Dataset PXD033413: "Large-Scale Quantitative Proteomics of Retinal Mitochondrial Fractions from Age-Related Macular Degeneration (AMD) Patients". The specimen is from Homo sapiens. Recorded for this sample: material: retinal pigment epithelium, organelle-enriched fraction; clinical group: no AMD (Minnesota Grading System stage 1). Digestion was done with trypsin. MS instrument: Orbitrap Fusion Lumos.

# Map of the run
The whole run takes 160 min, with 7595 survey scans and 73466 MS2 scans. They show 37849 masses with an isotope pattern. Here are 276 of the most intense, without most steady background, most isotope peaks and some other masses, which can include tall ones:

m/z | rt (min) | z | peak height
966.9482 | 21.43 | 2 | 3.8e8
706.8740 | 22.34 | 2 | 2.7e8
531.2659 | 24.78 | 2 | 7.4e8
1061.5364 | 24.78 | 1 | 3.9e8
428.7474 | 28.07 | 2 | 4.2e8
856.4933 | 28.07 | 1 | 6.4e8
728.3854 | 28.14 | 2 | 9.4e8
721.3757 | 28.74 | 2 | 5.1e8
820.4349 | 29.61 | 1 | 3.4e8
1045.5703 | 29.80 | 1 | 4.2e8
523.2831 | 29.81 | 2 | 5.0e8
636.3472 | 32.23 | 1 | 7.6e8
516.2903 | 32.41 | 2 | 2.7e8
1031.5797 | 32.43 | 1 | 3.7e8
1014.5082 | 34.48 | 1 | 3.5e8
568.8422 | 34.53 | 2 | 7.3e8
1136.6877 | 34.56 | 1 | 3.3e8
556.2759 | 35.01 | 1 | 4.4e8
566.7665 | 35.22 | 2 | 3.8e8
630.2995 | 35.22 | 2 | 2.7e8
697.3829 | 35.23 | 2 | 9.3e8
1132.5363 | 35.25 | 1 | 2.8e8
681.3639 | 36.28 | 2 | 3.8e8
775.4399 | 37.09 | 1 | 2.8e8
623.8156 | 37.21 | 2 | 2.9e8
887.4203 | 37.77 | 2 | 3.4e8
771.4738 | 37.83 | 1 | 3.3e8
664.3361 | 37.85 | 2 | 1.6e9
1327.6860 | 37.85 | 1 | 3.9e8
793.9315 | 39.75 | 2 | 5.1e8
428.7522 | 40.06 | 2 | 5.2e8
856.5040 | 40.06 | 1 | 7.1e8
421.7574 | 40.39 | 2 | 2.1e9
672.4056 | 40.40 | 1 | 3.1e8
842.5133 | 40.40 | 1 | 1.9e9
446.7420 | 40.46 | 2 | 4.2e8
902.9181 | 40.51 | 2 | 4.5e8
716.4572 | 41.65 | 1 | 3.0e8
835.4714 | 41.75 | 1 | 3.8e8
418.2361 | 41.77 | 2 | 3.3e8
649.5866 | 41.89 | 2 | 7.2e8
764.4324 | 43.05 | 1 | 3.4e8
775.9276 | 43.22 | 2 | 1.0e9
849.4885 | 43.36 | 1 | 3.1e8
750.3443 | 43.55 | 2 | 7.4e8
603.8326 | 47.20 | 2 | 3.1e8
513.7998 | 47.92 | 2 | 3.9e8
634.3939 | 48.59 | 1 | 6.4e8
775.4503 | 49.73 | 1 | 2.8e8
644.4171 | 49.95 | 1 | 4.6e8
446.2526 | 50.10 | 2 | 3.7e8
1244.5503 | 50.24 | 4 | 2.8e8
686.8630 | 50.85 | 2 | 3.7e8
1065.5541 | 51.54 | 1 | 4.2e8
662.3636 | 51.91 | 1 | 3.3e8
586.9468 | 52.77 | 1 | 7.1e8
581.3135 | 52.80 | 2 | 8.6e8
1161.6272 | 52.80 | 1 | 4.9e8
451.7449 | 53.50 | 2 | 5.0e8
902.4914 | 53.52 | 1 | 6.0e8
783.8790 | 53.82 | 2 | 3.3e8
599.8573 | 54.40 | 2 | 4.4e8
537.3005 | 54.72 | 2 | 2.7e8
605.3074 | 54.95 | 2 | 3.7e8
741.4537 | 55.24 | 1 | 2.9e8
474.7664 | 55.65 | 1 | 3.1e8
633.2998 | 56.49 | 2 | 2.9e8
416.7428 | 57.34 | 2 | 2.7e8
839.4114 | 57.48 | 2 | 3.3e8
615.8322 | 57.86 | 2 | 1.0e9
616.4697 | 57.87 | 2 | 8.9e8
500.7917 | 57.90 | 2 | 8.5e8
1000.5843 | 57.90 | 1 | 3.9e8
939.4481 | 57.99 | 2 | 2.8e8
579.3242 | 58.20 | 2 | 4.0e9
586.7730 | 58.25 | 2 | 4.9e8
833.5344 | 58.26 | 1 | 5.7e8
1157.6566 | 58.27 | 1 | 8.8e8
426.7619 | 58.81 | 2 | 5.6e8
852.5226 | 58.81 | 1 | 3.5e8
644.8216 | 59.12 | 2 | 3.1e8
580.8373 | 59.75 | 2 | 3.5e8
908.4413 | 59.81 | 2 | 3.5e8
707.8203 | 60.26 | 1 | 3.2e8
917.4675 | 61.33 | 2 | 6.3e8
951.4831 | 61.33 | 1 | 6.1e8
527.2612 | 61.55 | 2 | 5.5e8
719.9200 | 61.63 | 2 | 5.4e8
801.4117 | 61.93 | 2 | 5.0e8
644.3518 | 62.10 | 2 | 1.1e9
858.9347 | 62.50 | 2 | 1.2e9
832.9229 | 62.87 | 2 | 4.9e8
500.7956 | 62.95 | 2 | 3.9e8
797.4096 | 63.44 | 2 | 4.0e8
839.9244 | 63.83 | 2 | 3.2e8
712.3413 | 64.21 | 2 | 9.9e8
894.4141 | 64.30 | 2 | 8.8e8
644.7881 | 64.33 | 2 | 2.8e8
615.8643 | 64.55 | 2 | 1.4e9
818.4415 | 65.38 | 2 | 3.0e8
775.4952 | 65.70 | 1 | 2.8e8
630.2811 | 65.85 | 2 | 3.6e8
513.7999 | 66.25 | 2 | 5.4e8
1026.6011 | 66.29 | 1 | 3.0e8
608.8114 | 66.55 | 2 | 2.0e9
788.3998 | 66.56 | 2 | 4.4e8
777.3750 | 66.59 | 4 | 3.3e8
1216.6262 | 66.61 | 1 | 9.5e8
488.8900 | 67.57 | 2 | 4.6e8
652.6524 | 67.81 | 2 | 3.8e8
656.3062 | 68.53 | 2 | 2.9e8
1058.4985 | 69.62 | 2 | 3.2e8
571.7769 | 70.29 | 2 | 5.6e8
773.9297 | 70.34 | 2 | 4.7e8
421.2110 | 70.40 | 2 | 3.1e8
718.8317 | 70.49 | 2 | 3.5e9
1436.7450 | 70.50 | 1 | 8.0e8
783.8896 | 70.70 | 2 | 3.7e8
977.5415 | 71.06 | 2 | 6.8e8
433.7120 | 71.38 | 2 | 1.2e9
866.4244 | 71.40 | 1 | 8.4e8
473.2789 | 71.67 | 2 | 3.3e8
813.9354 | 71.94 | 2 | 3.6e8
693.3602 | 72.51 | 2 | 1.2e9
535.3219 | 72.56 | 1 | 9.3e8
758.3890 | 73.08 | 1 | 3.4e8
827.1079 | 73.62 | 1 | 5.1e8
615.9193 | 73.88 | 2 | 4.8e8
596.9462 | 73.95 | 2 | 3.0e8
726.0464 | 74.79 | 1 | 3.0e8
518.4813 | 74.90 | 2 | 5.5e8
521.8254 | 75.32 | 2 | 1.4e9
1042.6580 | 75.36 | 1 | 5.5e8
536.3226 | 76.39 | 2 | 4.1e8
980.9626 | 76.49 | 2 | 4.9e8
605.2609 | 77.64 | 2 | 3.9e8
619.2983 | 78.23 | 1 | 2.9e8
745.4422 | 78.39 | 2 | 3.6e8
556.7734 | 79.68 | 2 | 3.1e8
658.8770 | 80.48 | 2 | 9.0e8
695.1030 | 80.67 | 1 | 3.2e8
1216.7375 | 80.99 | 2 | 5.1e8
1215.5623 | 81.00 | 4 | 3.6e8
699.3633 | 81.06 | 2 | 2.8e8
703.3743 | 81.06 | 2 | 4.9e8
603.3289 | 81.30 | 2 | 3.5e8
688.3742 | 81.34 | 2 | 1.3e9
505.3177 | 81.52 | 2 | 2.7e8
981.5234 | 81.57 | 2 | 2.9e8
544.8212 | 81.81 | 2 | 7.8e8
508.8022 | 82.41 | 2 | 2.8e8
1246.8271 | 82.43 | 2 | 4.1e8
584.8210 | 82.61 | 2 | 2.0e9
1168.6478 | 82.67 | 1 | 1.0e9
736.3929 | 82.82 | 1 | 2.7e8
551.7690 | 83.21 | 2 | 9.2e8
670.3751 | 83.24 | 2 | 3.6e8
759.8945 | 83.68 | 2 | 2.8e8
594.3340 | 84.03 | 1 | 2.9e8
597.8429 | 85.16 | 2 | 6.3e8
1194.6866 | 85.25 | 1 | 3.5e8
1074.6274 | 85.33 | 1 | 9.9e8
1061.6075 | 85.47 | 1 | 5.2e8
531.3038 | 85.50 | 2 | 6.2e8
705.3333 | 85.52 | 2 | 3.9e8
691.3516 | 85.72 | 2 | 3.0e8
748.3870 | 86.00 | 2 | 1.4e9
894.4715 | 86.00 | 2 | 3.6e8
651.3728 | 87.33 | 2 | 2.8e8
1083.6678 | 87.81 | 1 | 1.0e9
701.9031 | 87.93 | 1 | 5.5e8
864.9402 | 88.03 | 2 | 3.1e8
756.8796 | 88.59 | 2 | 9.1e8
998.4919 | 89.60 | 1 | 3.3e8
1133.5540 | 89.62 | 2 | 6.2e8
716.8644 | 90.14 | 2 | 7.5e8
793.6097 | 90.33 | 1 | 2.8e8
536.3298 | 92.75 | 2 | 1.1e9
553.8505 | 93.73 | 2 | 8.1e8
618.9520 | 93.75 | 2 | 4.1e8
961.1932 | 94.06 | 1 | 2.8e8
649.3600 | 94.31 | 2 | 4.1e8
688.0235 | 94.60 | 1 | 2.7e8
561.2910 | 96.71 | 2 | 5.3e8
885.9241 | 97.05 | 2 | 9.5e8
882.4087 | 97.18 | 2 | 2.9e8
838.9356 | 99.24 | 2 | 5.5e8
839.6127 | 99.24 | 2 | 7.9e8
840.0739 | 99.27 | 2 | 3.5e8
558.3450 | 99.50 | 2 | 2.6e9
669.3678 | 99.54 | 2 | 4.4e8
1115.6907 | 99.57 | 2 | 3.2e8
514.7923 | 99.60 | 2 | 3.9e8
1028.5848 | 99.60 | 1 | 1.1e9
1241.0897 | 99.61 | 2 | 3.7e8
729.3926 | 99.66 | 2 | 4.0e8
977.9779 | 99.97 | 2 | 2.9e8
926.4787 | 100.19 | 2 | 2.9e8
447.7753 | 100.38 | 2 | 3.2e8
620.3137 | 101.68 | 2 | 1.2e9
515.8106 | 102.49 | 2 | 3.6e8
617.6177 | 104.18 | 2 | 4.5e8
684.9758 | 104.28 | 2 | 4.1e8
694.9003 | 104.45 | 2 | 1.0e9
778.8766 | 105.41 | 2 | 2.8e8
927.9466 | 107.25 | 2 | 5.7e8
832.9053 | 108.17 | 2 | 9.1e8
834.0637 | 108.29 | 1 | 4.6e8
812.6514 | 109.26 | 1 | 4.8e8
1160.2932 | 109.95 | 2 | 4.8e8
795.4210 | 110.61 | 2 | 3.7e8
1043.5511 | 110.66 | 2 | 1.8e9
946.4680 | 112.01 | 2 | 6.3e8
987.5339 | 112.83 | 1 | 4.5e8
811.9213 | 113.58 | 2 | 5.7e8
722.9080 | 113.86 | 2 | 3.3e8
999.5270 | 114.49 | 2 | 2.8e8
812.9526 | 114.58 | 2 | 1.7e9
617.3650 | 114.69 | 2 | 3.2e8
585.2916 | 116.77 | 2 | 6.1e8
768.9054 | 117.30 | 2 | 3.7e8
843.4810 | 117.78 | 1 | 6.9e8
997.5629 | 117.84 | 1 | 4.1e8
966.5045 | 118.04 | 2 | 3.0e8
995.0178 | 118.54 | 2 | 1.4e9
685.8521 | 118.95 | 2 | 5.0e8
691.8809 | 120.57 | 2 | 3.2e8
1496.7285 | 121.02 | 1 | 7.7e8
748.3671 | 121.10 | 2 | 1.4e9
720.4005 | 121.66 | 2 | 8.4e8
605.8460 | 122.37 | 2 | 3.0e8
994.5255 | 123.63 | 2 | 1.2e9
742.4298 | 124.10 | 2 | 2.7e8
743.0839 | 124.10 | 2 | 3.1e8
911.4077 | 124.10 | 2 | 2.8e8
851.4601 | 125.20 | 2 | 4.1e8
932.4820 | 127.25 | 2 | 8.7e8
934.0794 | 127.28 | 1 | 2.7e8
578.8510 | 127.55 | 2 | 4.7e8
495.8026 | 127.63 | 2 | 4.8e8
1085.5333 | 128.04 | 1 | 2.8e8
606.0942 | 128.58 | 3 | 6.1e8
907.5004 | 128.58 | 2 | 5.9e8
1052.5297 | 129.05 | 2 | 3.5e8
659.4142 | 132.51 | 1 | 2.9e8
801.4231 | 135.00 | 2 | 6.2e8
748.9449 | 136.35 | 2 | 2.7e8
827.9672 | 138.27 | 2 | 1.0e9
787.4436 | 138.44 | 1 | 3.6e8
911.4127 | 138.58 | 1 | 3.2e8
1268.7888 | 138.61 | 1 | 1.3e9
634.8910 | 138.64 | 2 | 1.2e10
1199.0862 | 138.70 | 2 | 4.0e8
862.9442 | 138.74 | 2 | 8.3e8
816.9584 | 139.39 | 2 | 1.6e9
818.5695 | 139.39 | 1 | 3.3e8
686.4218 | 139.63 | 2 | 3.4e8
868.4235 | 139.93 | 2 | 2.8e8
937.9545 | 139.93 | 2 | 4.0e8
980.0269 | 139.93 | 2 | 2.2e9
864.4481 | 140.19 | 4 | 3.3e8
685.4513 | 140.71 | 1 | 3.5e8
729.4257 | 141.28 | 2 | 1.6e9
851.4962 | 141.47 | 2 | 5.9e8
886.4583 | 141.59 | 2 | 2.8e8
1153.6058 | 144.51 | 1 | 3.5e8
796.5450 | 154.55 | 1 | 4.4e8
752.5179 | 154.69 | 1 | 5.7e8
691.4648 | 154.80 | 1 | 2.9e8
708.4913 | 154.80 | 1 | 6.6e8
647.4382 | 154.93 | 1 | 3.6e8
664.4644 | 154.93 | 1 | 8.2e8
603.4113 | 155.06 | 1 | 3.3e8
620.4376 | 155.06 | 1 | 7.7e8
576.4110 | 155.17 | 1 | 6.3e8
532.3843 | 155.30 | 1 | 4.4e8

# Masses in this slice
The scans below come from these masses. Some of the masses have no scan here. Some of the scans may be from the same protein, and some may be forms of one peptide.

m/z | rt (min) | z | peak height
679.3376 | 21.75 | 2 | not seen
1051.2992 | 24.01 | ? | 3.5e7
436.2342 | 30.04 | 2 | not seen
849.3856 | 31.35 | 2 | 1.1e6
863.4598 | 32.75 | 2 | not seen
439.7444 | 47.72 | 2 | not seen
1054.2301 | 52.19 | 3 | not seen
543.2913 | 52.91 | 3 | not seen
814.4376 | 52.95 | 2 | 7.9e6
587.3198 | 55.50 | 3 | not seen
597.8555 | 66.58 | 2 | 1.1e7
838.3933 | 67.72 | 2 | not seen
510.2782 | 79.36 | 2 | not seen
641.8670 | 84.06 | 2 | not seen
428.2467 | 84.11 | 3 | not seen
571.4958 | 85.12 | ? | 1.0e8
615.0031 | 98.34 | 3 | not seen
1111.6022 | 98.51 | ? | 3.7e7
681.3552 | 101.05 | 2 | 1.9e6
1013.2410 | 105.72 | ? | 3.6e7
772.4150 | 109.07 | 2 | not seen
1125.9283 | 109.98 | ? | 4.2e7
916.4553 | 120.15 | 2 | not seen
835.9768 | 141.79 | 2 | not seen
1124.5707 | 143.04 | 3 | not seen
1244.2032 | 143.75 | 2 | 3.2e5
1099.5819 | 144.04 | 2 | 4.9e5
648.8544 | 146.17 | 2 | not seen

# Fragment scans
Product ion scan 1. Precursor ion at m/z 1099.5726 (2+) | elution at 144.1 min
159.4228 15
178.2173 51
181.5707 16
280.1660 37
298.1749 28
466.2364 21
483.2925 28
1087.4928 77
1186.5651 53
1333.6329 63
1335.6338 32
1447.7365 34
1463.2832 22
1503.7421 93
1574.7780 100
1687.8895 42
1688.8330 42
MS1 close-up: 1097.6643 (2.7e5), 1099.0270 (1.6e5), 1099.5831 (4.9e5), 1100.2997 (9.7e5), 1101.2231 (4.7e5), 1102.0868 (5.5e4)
Proposed sequence: GGVPSLIAGLFVGC[+57.0215]LAGYGAYR - very likely, 90%
Source protein: Transmembrane protein 14A (TMEM14A, Q9Y6G1)
Fragment ions:
  1574.7780 y15
  1503.7421 y14
  1087.4928 y10
  1333.6329 y12
  1186.5651 y11
  280.1660 PSL-H2O internal
  298.1749 PSL internal
  466.2364 y4

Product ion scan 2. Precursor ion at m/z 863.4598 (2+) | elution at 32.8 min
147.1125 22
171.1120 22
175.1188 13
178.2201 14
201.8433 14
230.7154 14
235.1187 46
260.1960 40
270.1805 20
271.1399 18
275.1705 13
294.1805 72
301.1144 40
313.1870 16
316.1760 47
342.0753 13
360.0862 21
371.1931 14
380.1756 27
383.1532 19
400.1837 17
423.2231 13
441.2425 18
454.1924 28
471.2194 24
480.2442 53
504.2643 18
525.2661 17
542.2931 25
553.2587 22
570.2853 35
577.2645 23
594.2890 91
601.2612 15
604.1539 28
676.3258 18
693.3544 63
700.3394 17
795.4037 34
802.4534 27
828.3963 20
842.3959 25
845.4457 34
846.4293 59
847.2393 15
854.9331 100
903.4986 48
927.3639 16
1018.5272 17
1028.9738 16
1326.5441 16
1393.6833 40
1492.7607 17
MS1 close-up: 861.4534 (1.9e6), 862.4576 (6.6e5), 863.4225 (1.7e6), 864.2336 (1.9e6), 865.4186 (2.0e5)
Proposed sequence: unassigned

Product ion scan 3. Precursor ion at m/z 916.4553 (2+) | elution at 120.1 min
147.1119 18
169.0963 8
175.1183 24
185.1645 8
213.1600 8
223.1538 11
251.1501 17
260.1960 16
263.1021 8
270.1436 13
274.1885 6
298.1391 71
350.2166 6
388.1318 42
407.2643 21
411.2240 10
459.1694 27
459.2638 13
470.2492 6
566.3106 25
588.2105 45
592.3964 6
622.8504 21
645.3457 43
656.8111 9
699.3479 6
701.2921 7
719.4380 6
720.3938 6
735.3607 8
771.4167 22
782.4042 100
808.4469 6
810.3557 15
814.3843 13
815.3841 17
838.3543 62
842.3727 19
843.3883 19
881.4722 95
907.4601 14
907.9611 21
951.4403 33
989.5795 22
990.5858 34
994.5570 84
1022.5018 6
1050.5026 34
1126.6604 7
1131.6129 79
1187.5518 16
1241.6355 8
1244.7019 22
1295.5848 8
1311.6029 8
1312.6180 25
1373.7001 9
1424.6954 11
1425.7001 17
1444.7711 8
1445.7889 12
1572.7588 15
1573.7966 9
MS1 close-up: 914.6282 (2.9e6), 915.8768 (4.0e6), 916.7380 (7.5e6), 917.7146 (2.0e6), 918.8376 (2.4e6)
Proposed sequence: C[+39.9949]FPAELHLVHWNAVR - likely, 75%; else none of these - long shot, 25%
Source protein: Carbonic anhydrase 5B, mitochondrial (CA5B, Q9Y2D0), if the peptide is right
Fragment ions:
  782.4042 y6
  881.4722 y7
  994.5570 y8
  1131.6129 y9
  298.1391 PAE internal
  838.3543 b7
  588.2105 b5
  645.3457 y5
  388.1318 b3
  1050.5026 b9
  951.4403 b8
  459.1694 b4
  566.3106 y9++
  175.1183 y1
  771.4167 y13++
  1244.7019 y10
  622.8504 y10++
  907.9611 prec-H2O++ iso1
  251.1501 LH internal
  1187.5518 b10
  810.3557 a7
  907.4601 prec-H2O++
  459.2638 y4
  223.1538 LH-CO internal
  411.2240 PAEL internal
  1444.7711 y12
  213.1600 LV internal
  185.1645 LV-CO internal
  169.0963 PA internal
  701.2921 b6
  350.2166 HLV internal
  274.1885 y2

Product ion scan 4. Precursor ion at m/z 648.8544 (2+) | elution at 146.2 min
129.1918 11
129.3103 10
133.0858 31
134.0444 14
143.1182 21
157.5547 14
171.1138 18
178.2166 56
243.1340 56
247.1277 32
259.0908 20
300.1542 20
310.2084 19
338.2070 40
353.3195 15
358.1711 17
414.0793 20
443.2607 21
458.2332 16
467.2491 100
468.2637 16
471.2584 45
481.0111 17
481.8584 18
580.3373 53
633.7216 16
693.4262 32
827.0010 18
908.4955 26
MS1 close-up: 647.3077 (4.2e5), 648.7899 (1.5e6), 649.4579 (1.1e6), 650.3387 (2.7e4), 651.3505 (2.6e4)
Proposed sequence: [-18.0106]-ELIEIISGAAALD - likely, 70%; else none of these - long shot, 30%
Source protein: ATP synthase F(1) complex subunit gamma, mitochondrial (ATP5F1C, P36542), if the peptide is right
Fragment ions:
  467.2491 b4
  243.1340 IE internal
  580.3373 b5
  338.2070 b3
  693.4262 b6
  247.1277 y2
  908.4955 b9
  300.1542 y3-H2O
  310.2084 a3
  134.0444 y1

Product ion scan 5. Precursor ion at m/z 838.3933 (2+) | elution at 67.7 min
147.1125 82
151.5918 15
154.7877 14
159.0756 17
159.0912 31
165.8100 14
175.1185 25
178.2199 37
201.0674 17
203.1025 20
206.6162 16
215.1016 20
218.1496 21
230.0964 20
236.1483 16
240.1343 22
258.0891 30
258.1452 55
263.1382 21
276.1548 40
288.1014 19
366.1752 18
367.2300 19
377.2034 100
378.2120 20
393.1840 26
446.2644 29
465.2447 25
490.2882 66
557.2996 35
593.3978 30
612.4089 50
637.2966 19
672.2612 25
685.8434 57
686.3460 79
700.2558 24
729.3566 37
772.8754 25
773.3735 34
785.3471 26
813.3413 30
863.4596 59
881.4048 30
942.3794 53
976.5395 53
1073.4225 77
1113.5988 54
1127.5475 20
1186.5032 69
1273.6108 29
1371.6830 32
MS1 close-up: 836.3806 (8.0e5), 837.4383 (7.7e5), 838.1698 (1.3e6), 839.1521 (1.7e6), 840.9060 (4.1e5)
Proposed sequence: MSSPC[+57.0215]HIEMILTEK - near certain, 99%
Source protein: Large ribosomal subunit protein uL22 (RPL17, P18621)
Fragment ions:
  377.2034 y3
  147.1125 y1
  686.3460 y11++ iso1
  1073.4225 b9
  1186.5032 b10
  490.2882 y4
  863.4596 y7
  685.8434 y11++
  258.1452 y2-H2O
  1113.5988 y9
  976.5395 y8
  942.3794 b8
  276.1548 y2
  729.3566 y12++
  557.2996 y9++
  773.3735 y13++ iso1
  258.0891 PC[+57.0215] internal
  813.3413 b7
  1273.6108 y10
  785.3471 a7
  772.8754 y13++
  672.2612 a6
  700.2558 b6
  230.0964 PC[+57.0215]-CO internal
  288.1014 b3-H2O
  201.0674 b2-H2O

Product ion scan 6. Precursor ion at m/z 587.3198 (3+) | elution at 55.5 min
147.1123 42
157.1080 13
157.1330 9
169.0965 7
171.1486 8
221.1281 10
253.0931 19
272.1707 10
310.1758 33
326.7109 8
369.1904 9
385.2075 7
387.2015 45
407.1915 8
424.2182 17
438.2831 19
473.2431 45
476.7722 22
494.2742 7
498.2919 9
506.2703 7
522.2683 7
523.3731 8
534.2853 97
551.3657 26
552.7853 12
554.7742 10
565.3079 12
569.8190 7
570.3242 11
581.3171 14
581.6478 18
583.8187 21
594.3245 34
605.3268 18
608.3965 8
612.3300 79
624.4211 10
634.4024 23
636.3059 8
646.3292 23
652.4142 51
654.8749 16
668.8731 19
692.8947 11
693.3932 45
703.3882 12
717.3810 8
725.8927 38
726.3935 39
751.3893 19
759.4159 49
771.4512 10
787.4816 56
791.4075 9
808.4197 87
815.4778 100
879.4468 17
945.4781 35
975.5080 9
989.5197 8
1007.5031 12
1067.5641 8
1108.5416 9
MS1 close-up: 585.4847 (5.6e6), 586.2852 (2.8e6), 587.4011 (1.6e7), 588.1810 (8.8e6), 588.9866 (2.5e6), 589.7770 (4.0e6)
Proposed sequence: RPAILTYHDVGLNYK - near certain, 99%
Source protein: Protein NDRG2 (NDRG2, Q9UN36)
Fragment ions:
  815.4778 b7
  534.2853 b9++
  808.4197 y7
  612.3300 b11++
  787.4816 a7
  652.4142 b6
  693.3932 y6
  473.2431 y8++
  147.1123 y1
  726.3935 b13++ iso1
  725.8927 b13++
  945.4781 y8
  594.3245 y5
  310.1758 y2
  551.3657 b5
  634.4024 b6-H2O
  476.7722 b8++
  583.8187 b10++
  668.8731 b12++
  438.2831 b4
  253.0931 HD internal
  581.6478 prec-NH3+++
  424.2182 y3
  581.3171 prec-H2O+++
  554.7742 y9++
  624.4211 a6
  1108.5416 y9
  407.1915 y3-NH3
  1067.5641 b9
  717.3810 b13-NH3++
  326.7109 b6++
  523.3731 a5
  385.2075 DVGL internal
Likely interfering peptide: APQQWATFAR (2+, m/z 588.30): b2 169.0965, y4 494.2742, y5 565.3079, y6 751.3893, y7 879.4468, y8 1007.5031

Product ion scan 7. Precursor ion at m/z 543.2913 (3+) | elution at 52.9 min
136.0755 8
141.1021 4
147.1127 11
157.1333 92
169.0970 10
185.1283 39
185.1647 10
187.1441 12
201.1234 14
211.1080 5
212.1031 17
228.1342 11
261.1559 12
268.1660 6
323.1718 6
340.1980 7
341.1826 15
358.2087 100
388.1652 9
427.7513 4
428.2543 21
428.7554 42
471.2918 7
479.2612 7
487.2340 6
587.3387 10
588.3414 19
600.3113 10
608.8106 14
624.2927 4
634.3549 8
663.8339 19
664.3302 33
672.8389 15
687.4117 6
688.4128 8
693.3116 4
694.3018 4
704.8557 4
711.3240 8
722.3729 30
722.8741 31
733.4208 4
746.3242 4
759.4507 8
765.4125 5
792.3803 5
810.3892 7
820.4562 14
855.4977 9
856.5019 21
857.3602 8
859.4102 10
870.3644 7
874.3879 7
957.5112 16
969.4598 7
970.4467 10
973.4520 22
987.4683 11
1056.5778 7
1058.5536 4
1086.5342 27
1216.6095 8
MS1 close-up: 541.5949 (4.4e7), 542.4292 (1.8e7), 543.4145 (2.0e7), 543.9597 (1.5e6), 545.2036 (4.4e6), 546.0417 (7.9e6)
Proposed sequence: ALVQC[+57.0215]VHSVYIPNK - near certain, 99%
Source protein: Spermatogenesis-associated protein 20 (SPATA20, Q8TB22)
Fragment ions:
  358.2087 y3
  157.1333 a2
  185.1283 b2
  664.3302 y11-NH3++
  722.8741 y12++ iso1
  722.3729 y12++
  663.8339 y11-H2O++
  212.1031 PN internal
  957.5112 y8
  672.8389 y11++
  341.1826 y3-NH3
  608.8106 y10++
  820.4562 y7
  261.1559 y2
  147.1127 y1
  228.1342 VQ internal
  388.1652 VQC[+57.0215] internal
  1216.6095 y10
  136.0755 immonium Y
  634.3549 y5
  471.2918 y4
  1056.5778 y9
  479.2612 y8++
  340.1980 y3-H2O
  487.2340 VQC[+57.0215]V internal
  733.4208 y6

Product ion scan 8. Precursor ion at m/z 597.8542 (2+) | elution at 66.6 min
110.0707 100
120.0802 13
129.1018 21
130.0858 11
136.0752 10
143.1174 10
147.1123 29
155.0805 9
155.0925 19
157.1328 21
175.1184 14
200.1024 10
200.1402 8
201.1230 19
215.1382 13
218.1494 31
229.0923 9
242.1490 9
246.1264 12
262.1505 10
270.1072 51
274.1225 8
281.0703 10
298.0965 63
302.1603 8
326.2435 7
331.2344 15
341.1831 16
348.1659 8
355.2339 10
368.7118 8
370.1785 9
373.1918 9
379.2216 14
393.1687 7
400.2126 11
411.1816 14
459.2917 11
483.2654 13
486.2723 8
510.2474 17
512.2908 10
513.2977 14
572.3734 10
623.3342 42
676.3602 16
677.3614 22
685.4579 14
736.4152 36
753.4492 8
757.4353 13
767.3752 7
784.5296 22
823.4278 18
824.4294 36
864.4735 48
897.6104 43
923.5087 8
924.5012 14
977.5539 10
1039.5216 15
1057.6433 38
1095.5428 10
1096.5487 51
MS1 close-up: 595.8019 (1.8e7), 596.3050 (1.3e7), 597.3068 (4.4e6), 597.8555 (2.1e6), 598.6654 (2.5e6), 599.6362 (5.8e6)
Proposed sequence: HC[+57.0215]IVLLQIAK - near certain, 99%
Source protein: Oxysterol-binding protein-related protein 9 (OSBPL9, Q96SU4)
Fragment ions:
  110.0707 immonium H
  298.0965 b2
  864.4735 b7
  897.6104 y8
  623.3342 b5
  1057.6433 y9
  736.4152 b6
  218.1494 y2
  147.1123 y1
  784.5296 y7
  129.1018 y1-H2O
  201.1230 y2-NH3
  510.2474 b4
  331.2344 y3
  411.1816 b3
  685.4579 y6
  246.1264 C[+57.0215]I-CO internal
  130.0858 y1-NH3
  459.2917 y4
  977.5539 b8
  355.2339 LLQ internal
  572.3734 y5
  242.1490 LQ internal
  373.1918 C[+57.0215]IV internal
  368.7118 b6++
  274.1225 C[+57.0215]I internal
  486.2723 C[+57.0215]IVL internal
  200.1402 y2-H2O
  326.2435 IVL internal
  393.1687 b3-H2O

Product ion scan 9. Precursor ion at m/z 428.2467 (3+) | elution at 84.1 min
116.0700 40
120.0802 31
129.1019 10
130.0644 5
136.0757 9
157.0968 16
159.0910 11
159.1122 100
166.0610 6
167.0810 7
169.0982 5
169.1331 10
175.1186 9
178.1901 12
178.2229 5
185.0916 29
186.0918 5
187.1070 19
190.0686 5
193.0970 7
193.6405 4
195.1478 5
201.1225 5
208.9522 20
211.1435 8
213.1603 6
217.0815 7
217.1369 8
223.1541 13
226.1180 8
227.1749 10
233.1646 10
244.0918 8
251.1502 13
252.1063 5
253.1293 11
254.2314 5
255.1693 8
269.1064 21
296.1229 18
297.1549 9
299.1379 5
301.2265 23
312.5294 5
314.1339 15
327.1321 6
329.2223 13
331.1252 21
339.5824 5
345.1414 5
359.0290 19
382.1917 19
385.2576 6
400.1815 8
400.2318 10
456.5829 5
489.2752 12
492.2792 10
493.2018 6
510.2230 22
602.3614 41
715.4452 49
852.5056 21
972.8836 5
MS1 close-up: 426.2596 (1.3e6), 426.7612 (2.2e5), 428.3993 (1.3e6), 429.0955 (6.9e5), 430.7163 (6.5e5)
Proposed sequence: SVIMHLLSQVR - near certain, 99%
Source protein: Oxysterol-binding protein-related protein 9 (OSBPL9, Q96SU4)
Fragment ions:
  159.1122 a2
  715.4452 y6
  602.3614 y5
  852.5056 y7
  187.1070 b2
  382.1917 IMH internal
  489.2752 y4
  492.2792 y8++
  175.1186 y1
  169.0982 b2-H2O

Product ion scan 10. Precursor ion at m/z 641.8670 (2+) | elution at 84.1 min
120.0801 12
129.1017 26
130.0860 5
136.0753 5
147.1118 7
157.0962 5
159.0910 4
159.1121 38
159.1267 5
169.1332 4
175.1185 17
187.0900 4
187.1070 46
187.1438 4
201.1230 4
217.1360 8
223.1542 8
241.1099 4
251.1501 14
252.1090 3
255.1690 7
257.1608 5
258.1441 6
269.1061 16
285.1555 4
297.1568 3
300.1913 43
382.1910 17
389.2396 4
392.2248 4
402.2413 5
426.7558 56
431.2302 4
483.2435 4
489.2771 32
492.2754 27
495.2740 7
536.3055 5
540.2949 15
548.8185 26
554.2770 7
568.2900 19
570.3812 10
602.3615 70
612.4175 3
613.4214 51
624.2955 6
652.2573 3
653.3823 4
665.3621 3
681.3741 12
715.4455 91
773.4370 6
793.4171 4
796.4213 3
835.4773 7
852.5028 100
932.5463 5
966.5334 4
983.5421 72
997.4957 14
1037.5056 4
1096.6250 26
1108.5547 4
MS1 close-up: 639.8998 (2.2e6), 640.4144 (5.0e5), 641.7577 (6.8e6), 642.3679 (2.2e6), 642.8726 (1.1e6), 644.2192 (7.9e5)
Same neutral mass as scan 9, in a different charge state and at about the same time. Shared peaks include scan 9's b2, y1, y4, y5, y6, y7 and y8++.
Proposed sequence: SVIMHLLSQVR - near certain, 99%
Source protein: Oxysterol-binding protein-related protein 9 (OSBPL9, Q96SU4)
Fragment ions:
  852.5028 y7
  715.4455 y6
  983.5421 y8
  602.3615 y5
  426.7558 y7++
  187.1070 b2
  300.1913 b3
  159.1121 a2
  489.2771 y4
  492.2754 y8++
  1096.6250 y9
  548.8185 y9++
  568.2900 b5
  382.1910 IMH internal
  175.1185 y1
  269.1061 MH internal
  540.2949 a5
  251.1501 HL internal
  681.3741 b6
  223.1542 HL-CO internal
  835.4773 y7-NH3
  495.2740 IMHL internal
  257.1608 y2-NH3
  402.2413 y3
  201.1230 LS internal
  431.2302 b4
  241.1099 MH-CO internal
  653.3823 a6

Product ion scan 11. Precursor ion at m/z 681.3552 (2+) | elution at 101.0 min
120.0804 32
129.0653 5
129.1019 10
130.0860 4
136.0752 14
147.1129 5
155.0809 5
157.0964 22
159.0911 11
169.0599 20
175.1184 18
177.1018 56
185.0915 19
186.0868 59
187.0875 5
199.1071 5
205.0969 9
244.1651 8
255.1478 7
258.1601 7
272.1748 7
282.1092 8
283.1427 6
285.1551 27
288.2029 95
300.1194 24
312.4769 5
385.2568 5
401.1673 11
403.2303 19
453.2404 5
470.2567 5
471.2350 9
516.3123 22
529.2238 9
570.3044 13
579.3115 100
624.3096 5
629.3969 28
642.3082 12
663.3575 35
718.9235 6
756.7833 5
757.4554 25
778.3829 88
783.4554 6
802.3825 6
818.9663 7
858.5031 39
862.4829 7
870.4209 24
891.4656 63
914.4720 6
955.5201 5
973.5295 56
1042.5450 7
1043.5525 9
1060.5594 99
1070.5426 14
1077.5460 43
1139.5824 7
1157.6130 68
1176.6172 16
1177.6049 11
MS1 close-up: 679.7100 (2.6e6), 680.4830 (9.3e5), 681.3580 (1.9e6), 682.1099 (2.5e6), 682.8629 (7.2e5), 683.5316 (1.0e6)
Proposed sequence: GFPSDTQLLDLR - near certain, 99%
Source protein: Chondroadherin-like protein (CHADL, Q6NUI6)
Fragment ions:
  579.3115 y10++
  1060.5594 y9
  288.2029 y2
  1157.6130 y10
  177.1018 a2
  973.5295 y8
  858.5031 y7
  120.0804 immonium F
  629.3969 y5
  757.4554 y6
  300.1194 PSD internal
  157.0964 PS-CO internal
  516.3123 y4
  403.2303 y3
  185.0915 PS internal
  175.1184 y1
  570.3044 y10-H2O++
  642.3082 PSDTQL internal
  401.1673 PSDT internal
  529.2238 PSDTQ internal
  205.0969 b2
  1043.5525 y9-H2O iso1
  282.1092 PSD-H2O internal
  1042.5450 y9-H2O
  955.5201 y8-H2O
  187.0875 b2-H2O
  470.2567 QLLD internal

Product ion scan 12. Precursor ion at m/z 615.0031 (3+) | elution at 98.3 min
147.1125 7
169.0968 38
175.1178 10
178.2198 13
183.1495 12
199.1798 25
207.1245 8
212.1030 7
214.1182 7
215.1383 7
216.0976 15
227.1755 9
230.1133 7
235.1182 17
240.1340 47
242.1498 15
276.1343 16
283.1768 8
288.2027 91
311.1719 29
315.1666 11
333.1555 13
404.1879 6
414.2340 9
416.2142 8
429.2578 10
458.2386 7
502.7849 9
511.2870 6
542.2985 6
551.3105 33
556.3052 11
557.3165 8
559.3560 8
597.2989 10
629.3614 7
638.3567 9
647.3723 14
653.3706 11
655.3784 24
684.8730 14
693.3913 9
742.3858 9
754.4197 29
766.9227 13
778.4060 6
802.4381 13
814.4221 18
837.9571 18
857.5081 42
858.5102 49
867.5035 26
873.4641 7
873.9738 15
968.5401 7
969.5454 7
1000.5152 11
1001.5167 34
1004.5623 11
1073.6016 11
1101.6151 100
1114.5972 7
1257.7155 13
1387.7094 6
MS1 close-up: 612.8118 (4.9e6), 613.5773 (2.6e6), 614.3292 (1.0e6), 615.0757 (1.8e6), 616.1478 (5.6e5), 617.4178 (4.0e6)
Proposed sequence: PAAAFQGVPHLTHLDLR - near certain, 99%
Source protein: Chondroadherin-like protein (CHADL, Q6NUI6)
Fragment ions:
  1101.6151 y9
  288.2027 y2
  240.1340 b3
  169.0968 b2
  551.3105 y9++
  754.4197 y6
  311.1719 b4
  867.5035 y7
  837.9571 y15++
  235.1182 PH internal
  276.1343 FQ internal
  684.8730 y12-NH3++
  802.4381 y14++
  1257.7155 y11
  766.9227 y13++
  333.1555 FQG internal
  1004.5623 y8
  653.3706 y5
  175.1178 y1
  502.7849 y8++
  693.3913 y12++
  742.3858 b8
  283.1768 a4
  207.1245 PH-CO internal
  458.2386 b5
  215.1383 LT internal
  629.3614 y11++
  214.1182 AAA internal
  778.4060 b15++

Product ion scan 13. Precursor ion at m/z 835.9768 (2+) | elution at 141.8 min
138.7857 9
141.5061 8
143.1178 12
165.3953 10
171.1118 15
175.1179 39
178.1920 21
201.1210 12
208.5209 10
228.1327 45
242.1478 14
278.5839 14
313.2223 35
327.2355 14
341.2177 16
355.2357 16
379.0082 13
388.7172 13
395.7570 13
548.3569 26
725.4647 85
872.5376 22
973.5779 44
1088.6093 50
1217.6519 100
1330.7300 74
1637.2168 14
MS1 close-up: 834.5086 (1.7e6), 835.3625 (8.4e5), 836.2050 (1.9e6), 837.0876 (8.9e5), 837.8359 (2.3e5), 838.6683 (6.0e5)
Proposed sequence: VAGLLEDTFPGLLGLR - near certain, 99%
Source protein: Insulin-like growth factor-binding protein complex acid labile subunit (IGFALS, P35858)
Fragment ions:
  1217.6519 y11
  725.4647 y7
  1330.7300 y12
  1088.6093 y10
  228.1327 b3
  973.5779 y9
  175.1179 y1
  313.2223 a4
  872.5376 y8
  341.2177 b4
  355.2357 AGLL internal
  171.1118 b2
  242.1478 AGL internal
  143.1178 a2

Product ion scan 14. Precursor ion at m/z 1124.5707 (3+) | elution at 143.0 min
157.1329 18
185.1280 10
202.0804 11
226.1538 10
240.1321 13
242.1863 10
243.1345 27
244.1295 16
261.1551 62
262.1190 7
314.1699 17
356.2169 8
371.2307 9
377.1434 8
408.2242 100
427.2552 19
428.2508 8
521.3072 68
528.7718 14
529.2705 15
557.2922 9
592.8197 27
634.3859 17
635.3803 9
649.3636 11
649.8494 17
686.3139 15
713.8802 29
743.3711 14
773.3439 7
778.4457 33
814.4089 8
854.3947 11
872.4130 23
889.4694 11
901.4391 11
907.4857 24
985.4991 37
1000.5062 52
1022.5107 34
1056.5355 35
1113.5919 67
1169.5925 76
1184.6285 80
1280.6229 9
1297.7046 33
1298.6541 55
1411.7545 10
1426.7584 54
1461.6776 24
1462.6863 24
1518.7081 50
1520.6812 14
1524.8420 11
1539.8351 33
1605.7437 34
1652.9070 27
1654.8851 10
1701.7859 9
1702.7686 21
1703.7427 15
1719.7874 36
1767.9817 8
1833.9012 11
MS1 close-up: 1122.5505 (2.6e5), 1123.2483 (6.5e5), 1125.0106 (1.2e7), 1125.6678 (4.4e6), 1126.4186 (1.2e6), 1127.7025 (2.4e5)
Proposed sequence: KPPTFGDASVIALELLNSGYEFDEGSIIFNK - near certain, 99%
Source protein: ATP synthase F(1) complex subunit gamma, mitochondrial (ATP5F1C, P36542)
Fragment ions:
  408.2242 y3
  1184.6285 b12
  1169.5925 y10
  521.3072 y4
  1113.5919 b11
  261.1551 y2
  1426.7584 b14
  1000.5062 b10
  1518.7081 y13
  1719.7874 y15
  1605.7437 y14
  1022.5107 y9
  778.4457 y7
  1539.8351 b15
  1297.7046 b13
  713.8802 b14++
  1652.9070 b16
  243.1345 LE internal
  592.8197 b12++
  907.4857 y8
  1462.6863 y12 iso1
  1461.6776 y12
  1702.7686 y15-NH3
  427.2552 IALE internal
  157.1329 IA-CO internal
  314.1699 ALE internal
  634.3859 y5
  244.1295 y2-NH3
  743.3711 b7
  901.4391 b9
  889.4694 y8-H2O
  649.3636 b13++
  202.0804 NS internal
  185.1280 IA internal
  226.1538 b2
  1280.6229 y11-H2O
  1701.7859 y15-H2O
  371.2307 ASVI internal
  557.2922 b11++
  356.2169 LEL internal
  428.2508 LLNS internal
  814.4089 b8
  262.1190 FN internal

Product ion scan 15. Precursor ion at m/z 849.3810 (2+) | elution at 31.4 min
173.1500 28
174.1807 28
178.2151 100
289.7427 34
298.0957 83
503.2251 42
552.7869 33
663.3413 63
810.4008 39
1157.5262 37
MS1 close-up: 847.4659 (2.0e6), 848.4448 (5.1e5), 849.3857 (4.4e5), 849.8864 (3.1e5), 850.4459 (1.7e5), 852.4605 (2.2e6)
Proposed sequence: HC[+57.0215]DKAEFFSSENVK - very likely, 90%
Source protein: C1GALT1-specific chaperone 1 (C1GALT1C1, Q96EU7)
Fragment ions:
  298.0957 b2
  663.3413 y6
  810.4008 y7
  1157.5262 y10

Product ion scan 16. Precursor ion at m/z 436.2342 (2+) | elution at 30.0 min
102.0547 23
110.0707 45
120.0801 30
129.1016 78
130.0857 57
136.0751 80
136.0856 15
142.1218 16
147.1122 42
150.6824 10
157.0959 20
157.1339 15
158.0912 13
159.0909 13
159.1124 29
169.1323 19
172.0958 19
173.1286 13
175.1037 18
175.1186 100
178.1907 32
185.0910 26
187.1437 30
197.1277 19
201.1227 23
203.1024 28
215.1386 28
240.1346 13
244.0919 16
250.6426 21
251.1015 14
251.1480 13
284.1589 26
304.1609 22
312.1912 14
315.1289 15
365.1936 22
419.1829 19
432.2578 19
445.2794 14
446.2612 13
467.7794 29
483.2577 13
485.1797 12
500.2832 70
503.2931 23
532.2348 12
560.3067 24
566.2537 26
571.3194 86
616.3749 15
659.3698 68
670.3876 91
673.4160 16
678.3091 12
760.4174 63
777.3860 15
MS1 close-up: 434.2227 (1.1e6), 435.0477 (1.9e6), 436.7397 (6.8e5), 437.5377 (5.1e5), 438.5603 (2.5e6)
Proposed sequence: [-17.0265]-QKEAERK - likely, 70%; else NSVLPGER - long shot, 5%; else none of these - long shot, 25%
The evidence is split between these peptides.
Source protein: Centrosome and spindle pole-associated protein 1 (CSPP1, Q1MSJ5) (or a close relative), if the peptide is right
Fragment ions (best match):
  129.1016 y1-H2O
  760.4174 y6
  130.0857 y1-NH3
  147.1122 y1
  102.0547 immonium E
  503.2931 y4
  432.2578 y3
  240.1346 b2

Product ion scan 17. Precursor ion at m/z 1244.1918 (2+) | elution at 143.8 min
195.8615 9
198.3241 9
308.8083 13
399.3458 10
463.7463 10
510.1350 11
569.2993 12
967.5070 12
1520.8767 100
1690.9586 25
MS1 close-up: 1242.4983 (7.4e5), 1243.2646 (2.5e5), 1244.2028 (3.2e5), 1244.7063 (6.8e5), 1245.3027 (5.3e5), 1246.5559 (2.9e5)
Proposed sequence: EVPTGALEGLPALLELQLSGNPLR - toss-up, 60%; else none of these - toss-up, 40%
Source protein: Chondroadherin-like protein (CHADL, Q6NUI6), if the peptide is right
Fragment ions:
  1520.8767 y14
  1690.9586 y16
  967.5070 b10

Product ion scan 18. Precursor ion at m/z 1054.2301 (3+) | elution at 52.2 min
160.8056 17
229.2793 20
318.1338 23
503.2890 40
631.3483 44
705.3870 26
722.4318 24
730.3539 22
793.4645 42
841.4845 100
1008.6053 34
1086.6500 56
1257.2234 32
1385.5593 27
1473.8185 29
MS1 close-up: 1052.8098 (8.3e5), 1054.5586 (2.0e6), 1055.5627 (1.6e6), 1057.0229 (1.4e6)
Proposed sequence: TSEITDPAQVSKPTQGSAFKPPVPPRPQAK selected as M+1 - toss-up, 60%; else none of these - toss-up, 40%
Source protein: PDZ domain-containing protein 8 (PDZD8, Q8NEN9), if the peptide is right
Fragment ions:
  1086.6500 y10
  793.4645 y7
  1257.2234 y24++
  318.1338 b3

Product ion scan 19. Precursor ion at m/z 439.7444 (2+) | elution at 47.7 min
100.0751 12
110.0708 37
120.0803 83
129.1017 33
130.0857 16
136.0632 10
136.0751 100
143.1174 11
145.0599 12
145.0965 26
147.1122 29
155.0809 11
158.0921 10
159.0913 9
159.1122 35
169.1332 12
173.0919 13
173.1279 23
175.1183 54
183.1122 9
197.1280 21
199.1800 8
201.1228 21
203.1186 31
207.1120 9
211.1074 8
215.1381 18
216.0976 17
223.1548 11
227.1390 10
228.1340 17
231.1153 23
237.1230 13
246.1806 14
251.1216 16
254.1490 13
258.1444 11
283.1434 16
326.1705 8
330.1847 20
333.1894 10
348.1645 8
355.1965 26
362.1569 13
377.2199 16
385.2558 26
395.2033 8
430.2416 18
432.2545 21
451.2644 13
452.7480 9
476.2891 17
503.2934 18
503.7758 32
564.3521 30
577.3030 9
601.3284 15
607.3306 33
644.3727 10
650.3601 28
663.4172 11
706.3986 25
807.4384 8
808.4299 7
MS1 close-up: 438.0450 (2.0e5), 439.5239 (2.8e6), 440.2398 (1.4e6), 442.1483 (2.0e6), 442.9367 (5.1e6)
Proposed sequence: ATVMVMVK - near certain, 99%
Source protein: Renin receptor (ATP6AP2, O75787)
Fragment ions:
  129.1017 y1-H2O
  607.3306 y5
  147.1122 y1
  145.0965 a2
  706.3986 y6
  476.2891 y4
  377.2199 y3
  130.0857 y1-NH3
  246.1806 y2
  173.0919 b2
  254.1490 b3-H2O
  155.0809 b2-H2O
  807.4384 y7

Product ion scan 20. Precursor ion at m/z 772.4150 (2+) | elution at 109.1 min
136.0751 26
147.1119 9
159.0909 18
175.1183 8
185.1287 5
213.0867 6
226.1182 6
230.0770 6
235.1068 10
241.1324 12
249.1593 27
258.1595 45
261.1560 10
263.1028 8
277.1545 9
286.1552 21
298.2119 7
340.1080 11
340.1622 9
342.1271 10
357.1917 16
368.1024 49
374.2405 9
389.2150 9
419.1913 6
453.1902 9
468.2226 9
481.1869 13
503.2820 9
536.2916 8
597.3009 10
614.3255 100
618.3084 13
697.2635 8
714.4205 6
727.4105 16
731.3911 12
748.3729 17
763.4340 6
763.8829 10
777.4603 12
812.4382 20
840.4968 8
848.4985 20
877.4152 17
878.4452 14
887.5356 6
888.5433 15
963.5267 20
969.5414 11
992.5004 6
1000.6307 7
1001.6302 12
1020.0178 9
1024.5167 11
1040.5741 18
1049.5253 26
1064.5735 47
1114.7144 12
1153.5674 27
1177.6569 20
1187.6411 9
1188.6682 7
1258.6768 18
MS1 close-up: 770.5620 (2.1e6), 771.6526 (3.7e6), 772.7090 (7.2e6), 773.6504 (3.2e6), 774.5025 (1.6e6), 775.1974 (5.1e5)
Proposed sequence: WVAFAEIIPQNQK - near certain, 99%
Source protein: ATP synthase peripheral stalk subunit d, mitochondrial (ATP5PD, O75947)
Fragment ions:
  614.3255 y5
  258.1595 a2
  286.1552 b2
  159.0909 immonium W
  1258.6768 y11
  1040.5741 y9
  357.1917 b3
  727.4105 y6
  969.5414 y8
  597.3009 y5-NH3
  147.1119 y1
  468.2226 PQNQ internal
  1187.6411 y10
  340.1622 PQN internal
  389.2150 y3
  840.4968 y7
  419.1913 AFAE internal

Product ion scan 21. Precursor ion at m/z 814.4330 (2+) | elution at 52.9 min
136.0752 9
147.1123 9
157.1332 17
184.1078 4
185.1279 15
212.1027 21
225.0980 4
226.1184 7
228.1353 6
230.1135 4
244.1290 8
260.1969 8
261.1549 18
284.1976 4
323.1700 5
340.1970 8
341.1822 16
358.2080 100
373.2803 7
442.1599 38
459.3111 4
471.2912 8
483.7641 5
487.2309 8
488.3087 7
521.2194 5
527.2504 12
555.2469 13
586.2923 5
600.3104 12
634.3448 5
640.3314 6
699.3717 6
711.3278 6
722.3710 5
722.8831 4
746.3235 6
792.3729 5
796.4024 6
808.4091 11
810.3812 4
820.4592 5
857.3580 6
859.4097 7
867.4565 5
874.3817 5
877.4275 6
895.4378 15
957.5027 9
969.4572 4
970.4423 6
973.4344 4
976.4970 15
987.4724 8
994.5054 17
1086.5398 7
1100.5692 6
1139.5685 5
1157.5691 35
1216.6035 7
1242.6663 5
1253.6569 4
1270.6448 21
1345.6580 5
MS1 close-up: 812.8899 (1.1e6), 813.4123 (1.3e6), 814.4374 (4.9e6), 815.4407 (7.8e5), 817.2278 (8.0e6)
Same neutral mass as scan 7, at another charge and at about the same time. Recurring here: that scan's y2, y3, y4, y5, y7, y8, y10 and y12++.
Proposed sequence: ALVQC[+57.0215]VHSVYIPNK - near certain, 99%
Source protein: Spermatogenesis-associated protein 20 (SPATA20, Q8TB22)
Fragment ions:
  358.2080 y3
  1157.5691 b10
  212.1027 PN internal
  1270.6448 b11
  261.1549 y2
  157.1332 a2
  994.5054 b9
  341.1822 y3-NH3
  895.4378 b8
  185.1279 b2
  976.4970 b9-H2O
  808.4091 b7
  147.1123 y1
  957.5027 y8
  136.0752 immonium Y
  340.1970 y3-H2O
  471.2912 y4
  487.2309 VQC[+57.0215]V internal
  244.1290 y2-NH3
  1216.6035 y10
  228.1353 VQ internal
  877.4275 b8-H2O
  1242.6663 a11
  1139.5685 b10-H2O
  820.4592 y7
  722.3710 y12++
  634.3448 y5
  184.1078 PN-CO internal
  284.1976 b3
  225.0980 HS internal

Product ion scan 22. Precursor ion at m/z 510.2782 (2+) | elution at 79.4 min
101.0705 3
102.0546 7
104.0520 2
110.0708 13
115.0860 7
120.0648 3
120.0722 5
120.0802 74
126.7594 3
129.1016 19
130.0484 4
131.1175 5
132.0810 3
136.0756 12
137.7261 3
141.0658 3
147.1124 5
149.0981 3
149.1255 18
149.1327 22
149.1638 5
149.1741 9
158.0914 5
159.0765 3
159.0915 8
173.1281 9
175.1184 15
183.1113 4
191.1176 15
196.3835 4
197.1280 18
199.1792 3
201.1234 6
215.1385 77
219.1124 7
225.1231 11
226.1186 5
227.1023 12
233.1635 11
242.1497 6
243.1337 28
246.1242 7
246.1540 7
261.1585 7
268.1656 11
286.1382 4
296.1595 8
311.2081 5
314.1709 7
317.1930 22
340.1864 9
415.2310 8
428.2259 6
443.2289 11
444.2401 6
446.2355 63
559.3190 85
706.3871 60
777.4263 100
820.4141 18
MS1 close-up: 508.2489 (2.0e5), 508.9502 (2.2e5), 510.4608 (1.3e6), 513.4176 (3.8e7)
Proposed sequence: ELAFLEAAR - near certain, 99%
Source protein: Ethanolamine-phosphate cytidylyltransferase (PCYT2, Q99447)
Fragment ions:
  777.4263 y7
  559.3190 y5
  215.1385 a2
  120.0802 immonium F
  446.2355 y4
  706.3871 y6
  243.1337 b2
  317.1930 y3
  175.1184 y1
  191.1176 AF-CO internal
  443.2289 b4-H2O
  233.1635 FL-CO internal
  225.1231 b2-H2O
  296.1595 b3-H2O
  314.1709 b3
  219.1124 AF internal
  246.1540 y2
  261.1585 FL internal
  102.0546 a1
  428.2259 y4-H2O
  158.0914 y1-NH3

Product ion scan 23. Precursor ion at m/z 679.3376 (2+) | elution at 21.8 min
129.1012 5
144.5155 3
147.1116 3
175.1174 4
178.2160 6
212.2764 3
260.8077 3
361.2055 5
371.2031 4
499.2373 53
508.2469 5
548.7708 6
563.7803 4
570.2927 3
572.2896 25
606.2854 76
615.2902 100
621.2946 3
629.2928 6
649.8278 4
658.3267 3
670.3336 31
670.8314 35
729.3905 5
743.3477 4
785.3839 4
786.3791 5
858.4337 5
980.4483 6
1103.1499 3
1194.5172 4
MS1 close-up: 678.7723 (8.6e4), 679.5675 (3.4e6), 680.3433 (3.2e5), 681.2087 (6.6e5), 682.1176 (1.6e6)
Proposed sequence: VDREERPDVDK - near certain, 99%
Source protein: Spermatogenesis-associated protein 20 (SPATA20, Q8TB22)
Fragment ions:
  606.2854 b10++
  499.2373 b8++
  670.8314 prec-NH3++
  670.3336 prec-H2O++
  572.2896 y9++
  629.2928 b5
  980.4483 b8-NH3
  548.7708 b9++
  361.2055 y3
  858.4337 y7
  729.3905 y6
  129.1012 y1-H2O
  785.3839 b6
  1194.5172 b10-NH3
  371.2031 b3
  563.7803 y9-NH3++
  147.1116 y1
  621.2946 y10-NH3++

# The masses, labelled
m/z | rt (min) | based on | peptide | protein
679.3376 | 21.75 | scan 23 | VDREERPDVDK | SPATA20
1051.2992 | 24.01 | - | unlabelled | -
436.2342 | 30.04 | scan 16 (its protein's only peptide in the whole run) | [-17.0265]-QKEAERK (uncertain) | CSPP1 (or a close relative), if the peptide is right (rests on one peptide)
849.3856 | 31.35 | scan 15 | HC[+57.0215]DKAEFFSSENVK | C1GALT1C1
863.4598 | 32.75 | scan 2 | unlabelled | -
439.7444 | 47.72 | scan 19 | ATVMVMVK | ATP6AP2
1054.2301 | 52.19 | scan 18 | TSEITDPAQVSKPTQGSAFKPPVPPRPQAK selected as M+1 (uncertain) | PDZD8, if the peptide is right
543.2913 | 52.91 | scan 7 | ALVQC[+57.0215]VHSVYIPNK | SPATA20
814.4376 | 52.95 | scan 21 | ALVQC[+57.0215]VHSVYIPNK | SPATA20
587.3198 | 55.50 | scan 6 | RPAILTYHDVGLNYK | NDRG2
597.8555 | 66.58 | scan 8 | HC[+57.0215]IVLLQIAK | OSBPL9
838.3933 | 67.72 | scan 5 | MSSPC[+57.0215]HIEMILTEK | RPL17
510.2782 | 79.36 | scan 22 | ELAFLEAAR | PCYT2
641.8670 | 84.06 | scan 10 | SVIMHLLSQVR | OSBPL9
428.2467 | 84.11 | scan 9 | SVIMHLLSQVR | OSBPL9
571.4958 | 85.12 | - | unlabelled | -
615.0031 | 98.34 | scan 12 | PAAAFQGVPHLTHLDLR | CHADL
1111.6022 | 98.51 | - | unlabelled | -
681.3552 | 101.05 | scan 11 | GFPSDTQLLDLR | CHADL
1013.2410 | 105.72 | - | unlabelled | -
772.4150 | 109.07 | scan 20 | WVAFAEIIPQNQK | ATP5PD
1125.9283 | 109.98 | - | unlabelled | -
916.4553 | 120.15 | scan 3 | C[+39.9949]FPAELHLVHWNAVR (uncertain) | CA5B, if the peptide is right
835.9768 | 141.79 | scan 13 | VAGLLEDTFPGLLGLR | IGFALS
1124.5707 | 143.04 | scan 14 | KPPTFGDASVIALELLNSGYEFDEGSIIFNK | ATP5F1C
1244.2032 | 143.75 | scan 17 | EVPTGALEGLPALLELQLSGNPLR (uncertain) | CHADL, if the peptide is right
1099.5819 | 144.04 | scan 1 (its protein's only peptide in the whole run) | GGVPSLIAGLFVGC[+57.0215]LAGYGAYR | TMEM14A (rests on one peptide)
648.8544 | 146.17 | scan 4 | [-18.0106]-ELIEIISGAAALD (uncertain) | ATP5F1C, if the peptide is right

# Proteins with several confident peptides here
- Scans 7, 21 and 23: 2 peptides of Spermatogenesis-associated protein 20 (SPATA20, Q8TB22). These scans cover residues 139-149 and 717-730 of its 786 residues.
- Scans 8, 9 and 10: 2 peptides of Oxysterol-binding protein-related protein 9 (OSBPL9, Q96SU4). These scans cover residues 172-181 and 373-383 of its 736 residues.
- Scans 11 and 12: 2 peptides of Chondroadherin-like protein (CHADL, Q6NUI6). These scans cover residues 78-94 and 422-433 of its 762 residues. Scan 17 may belong here too.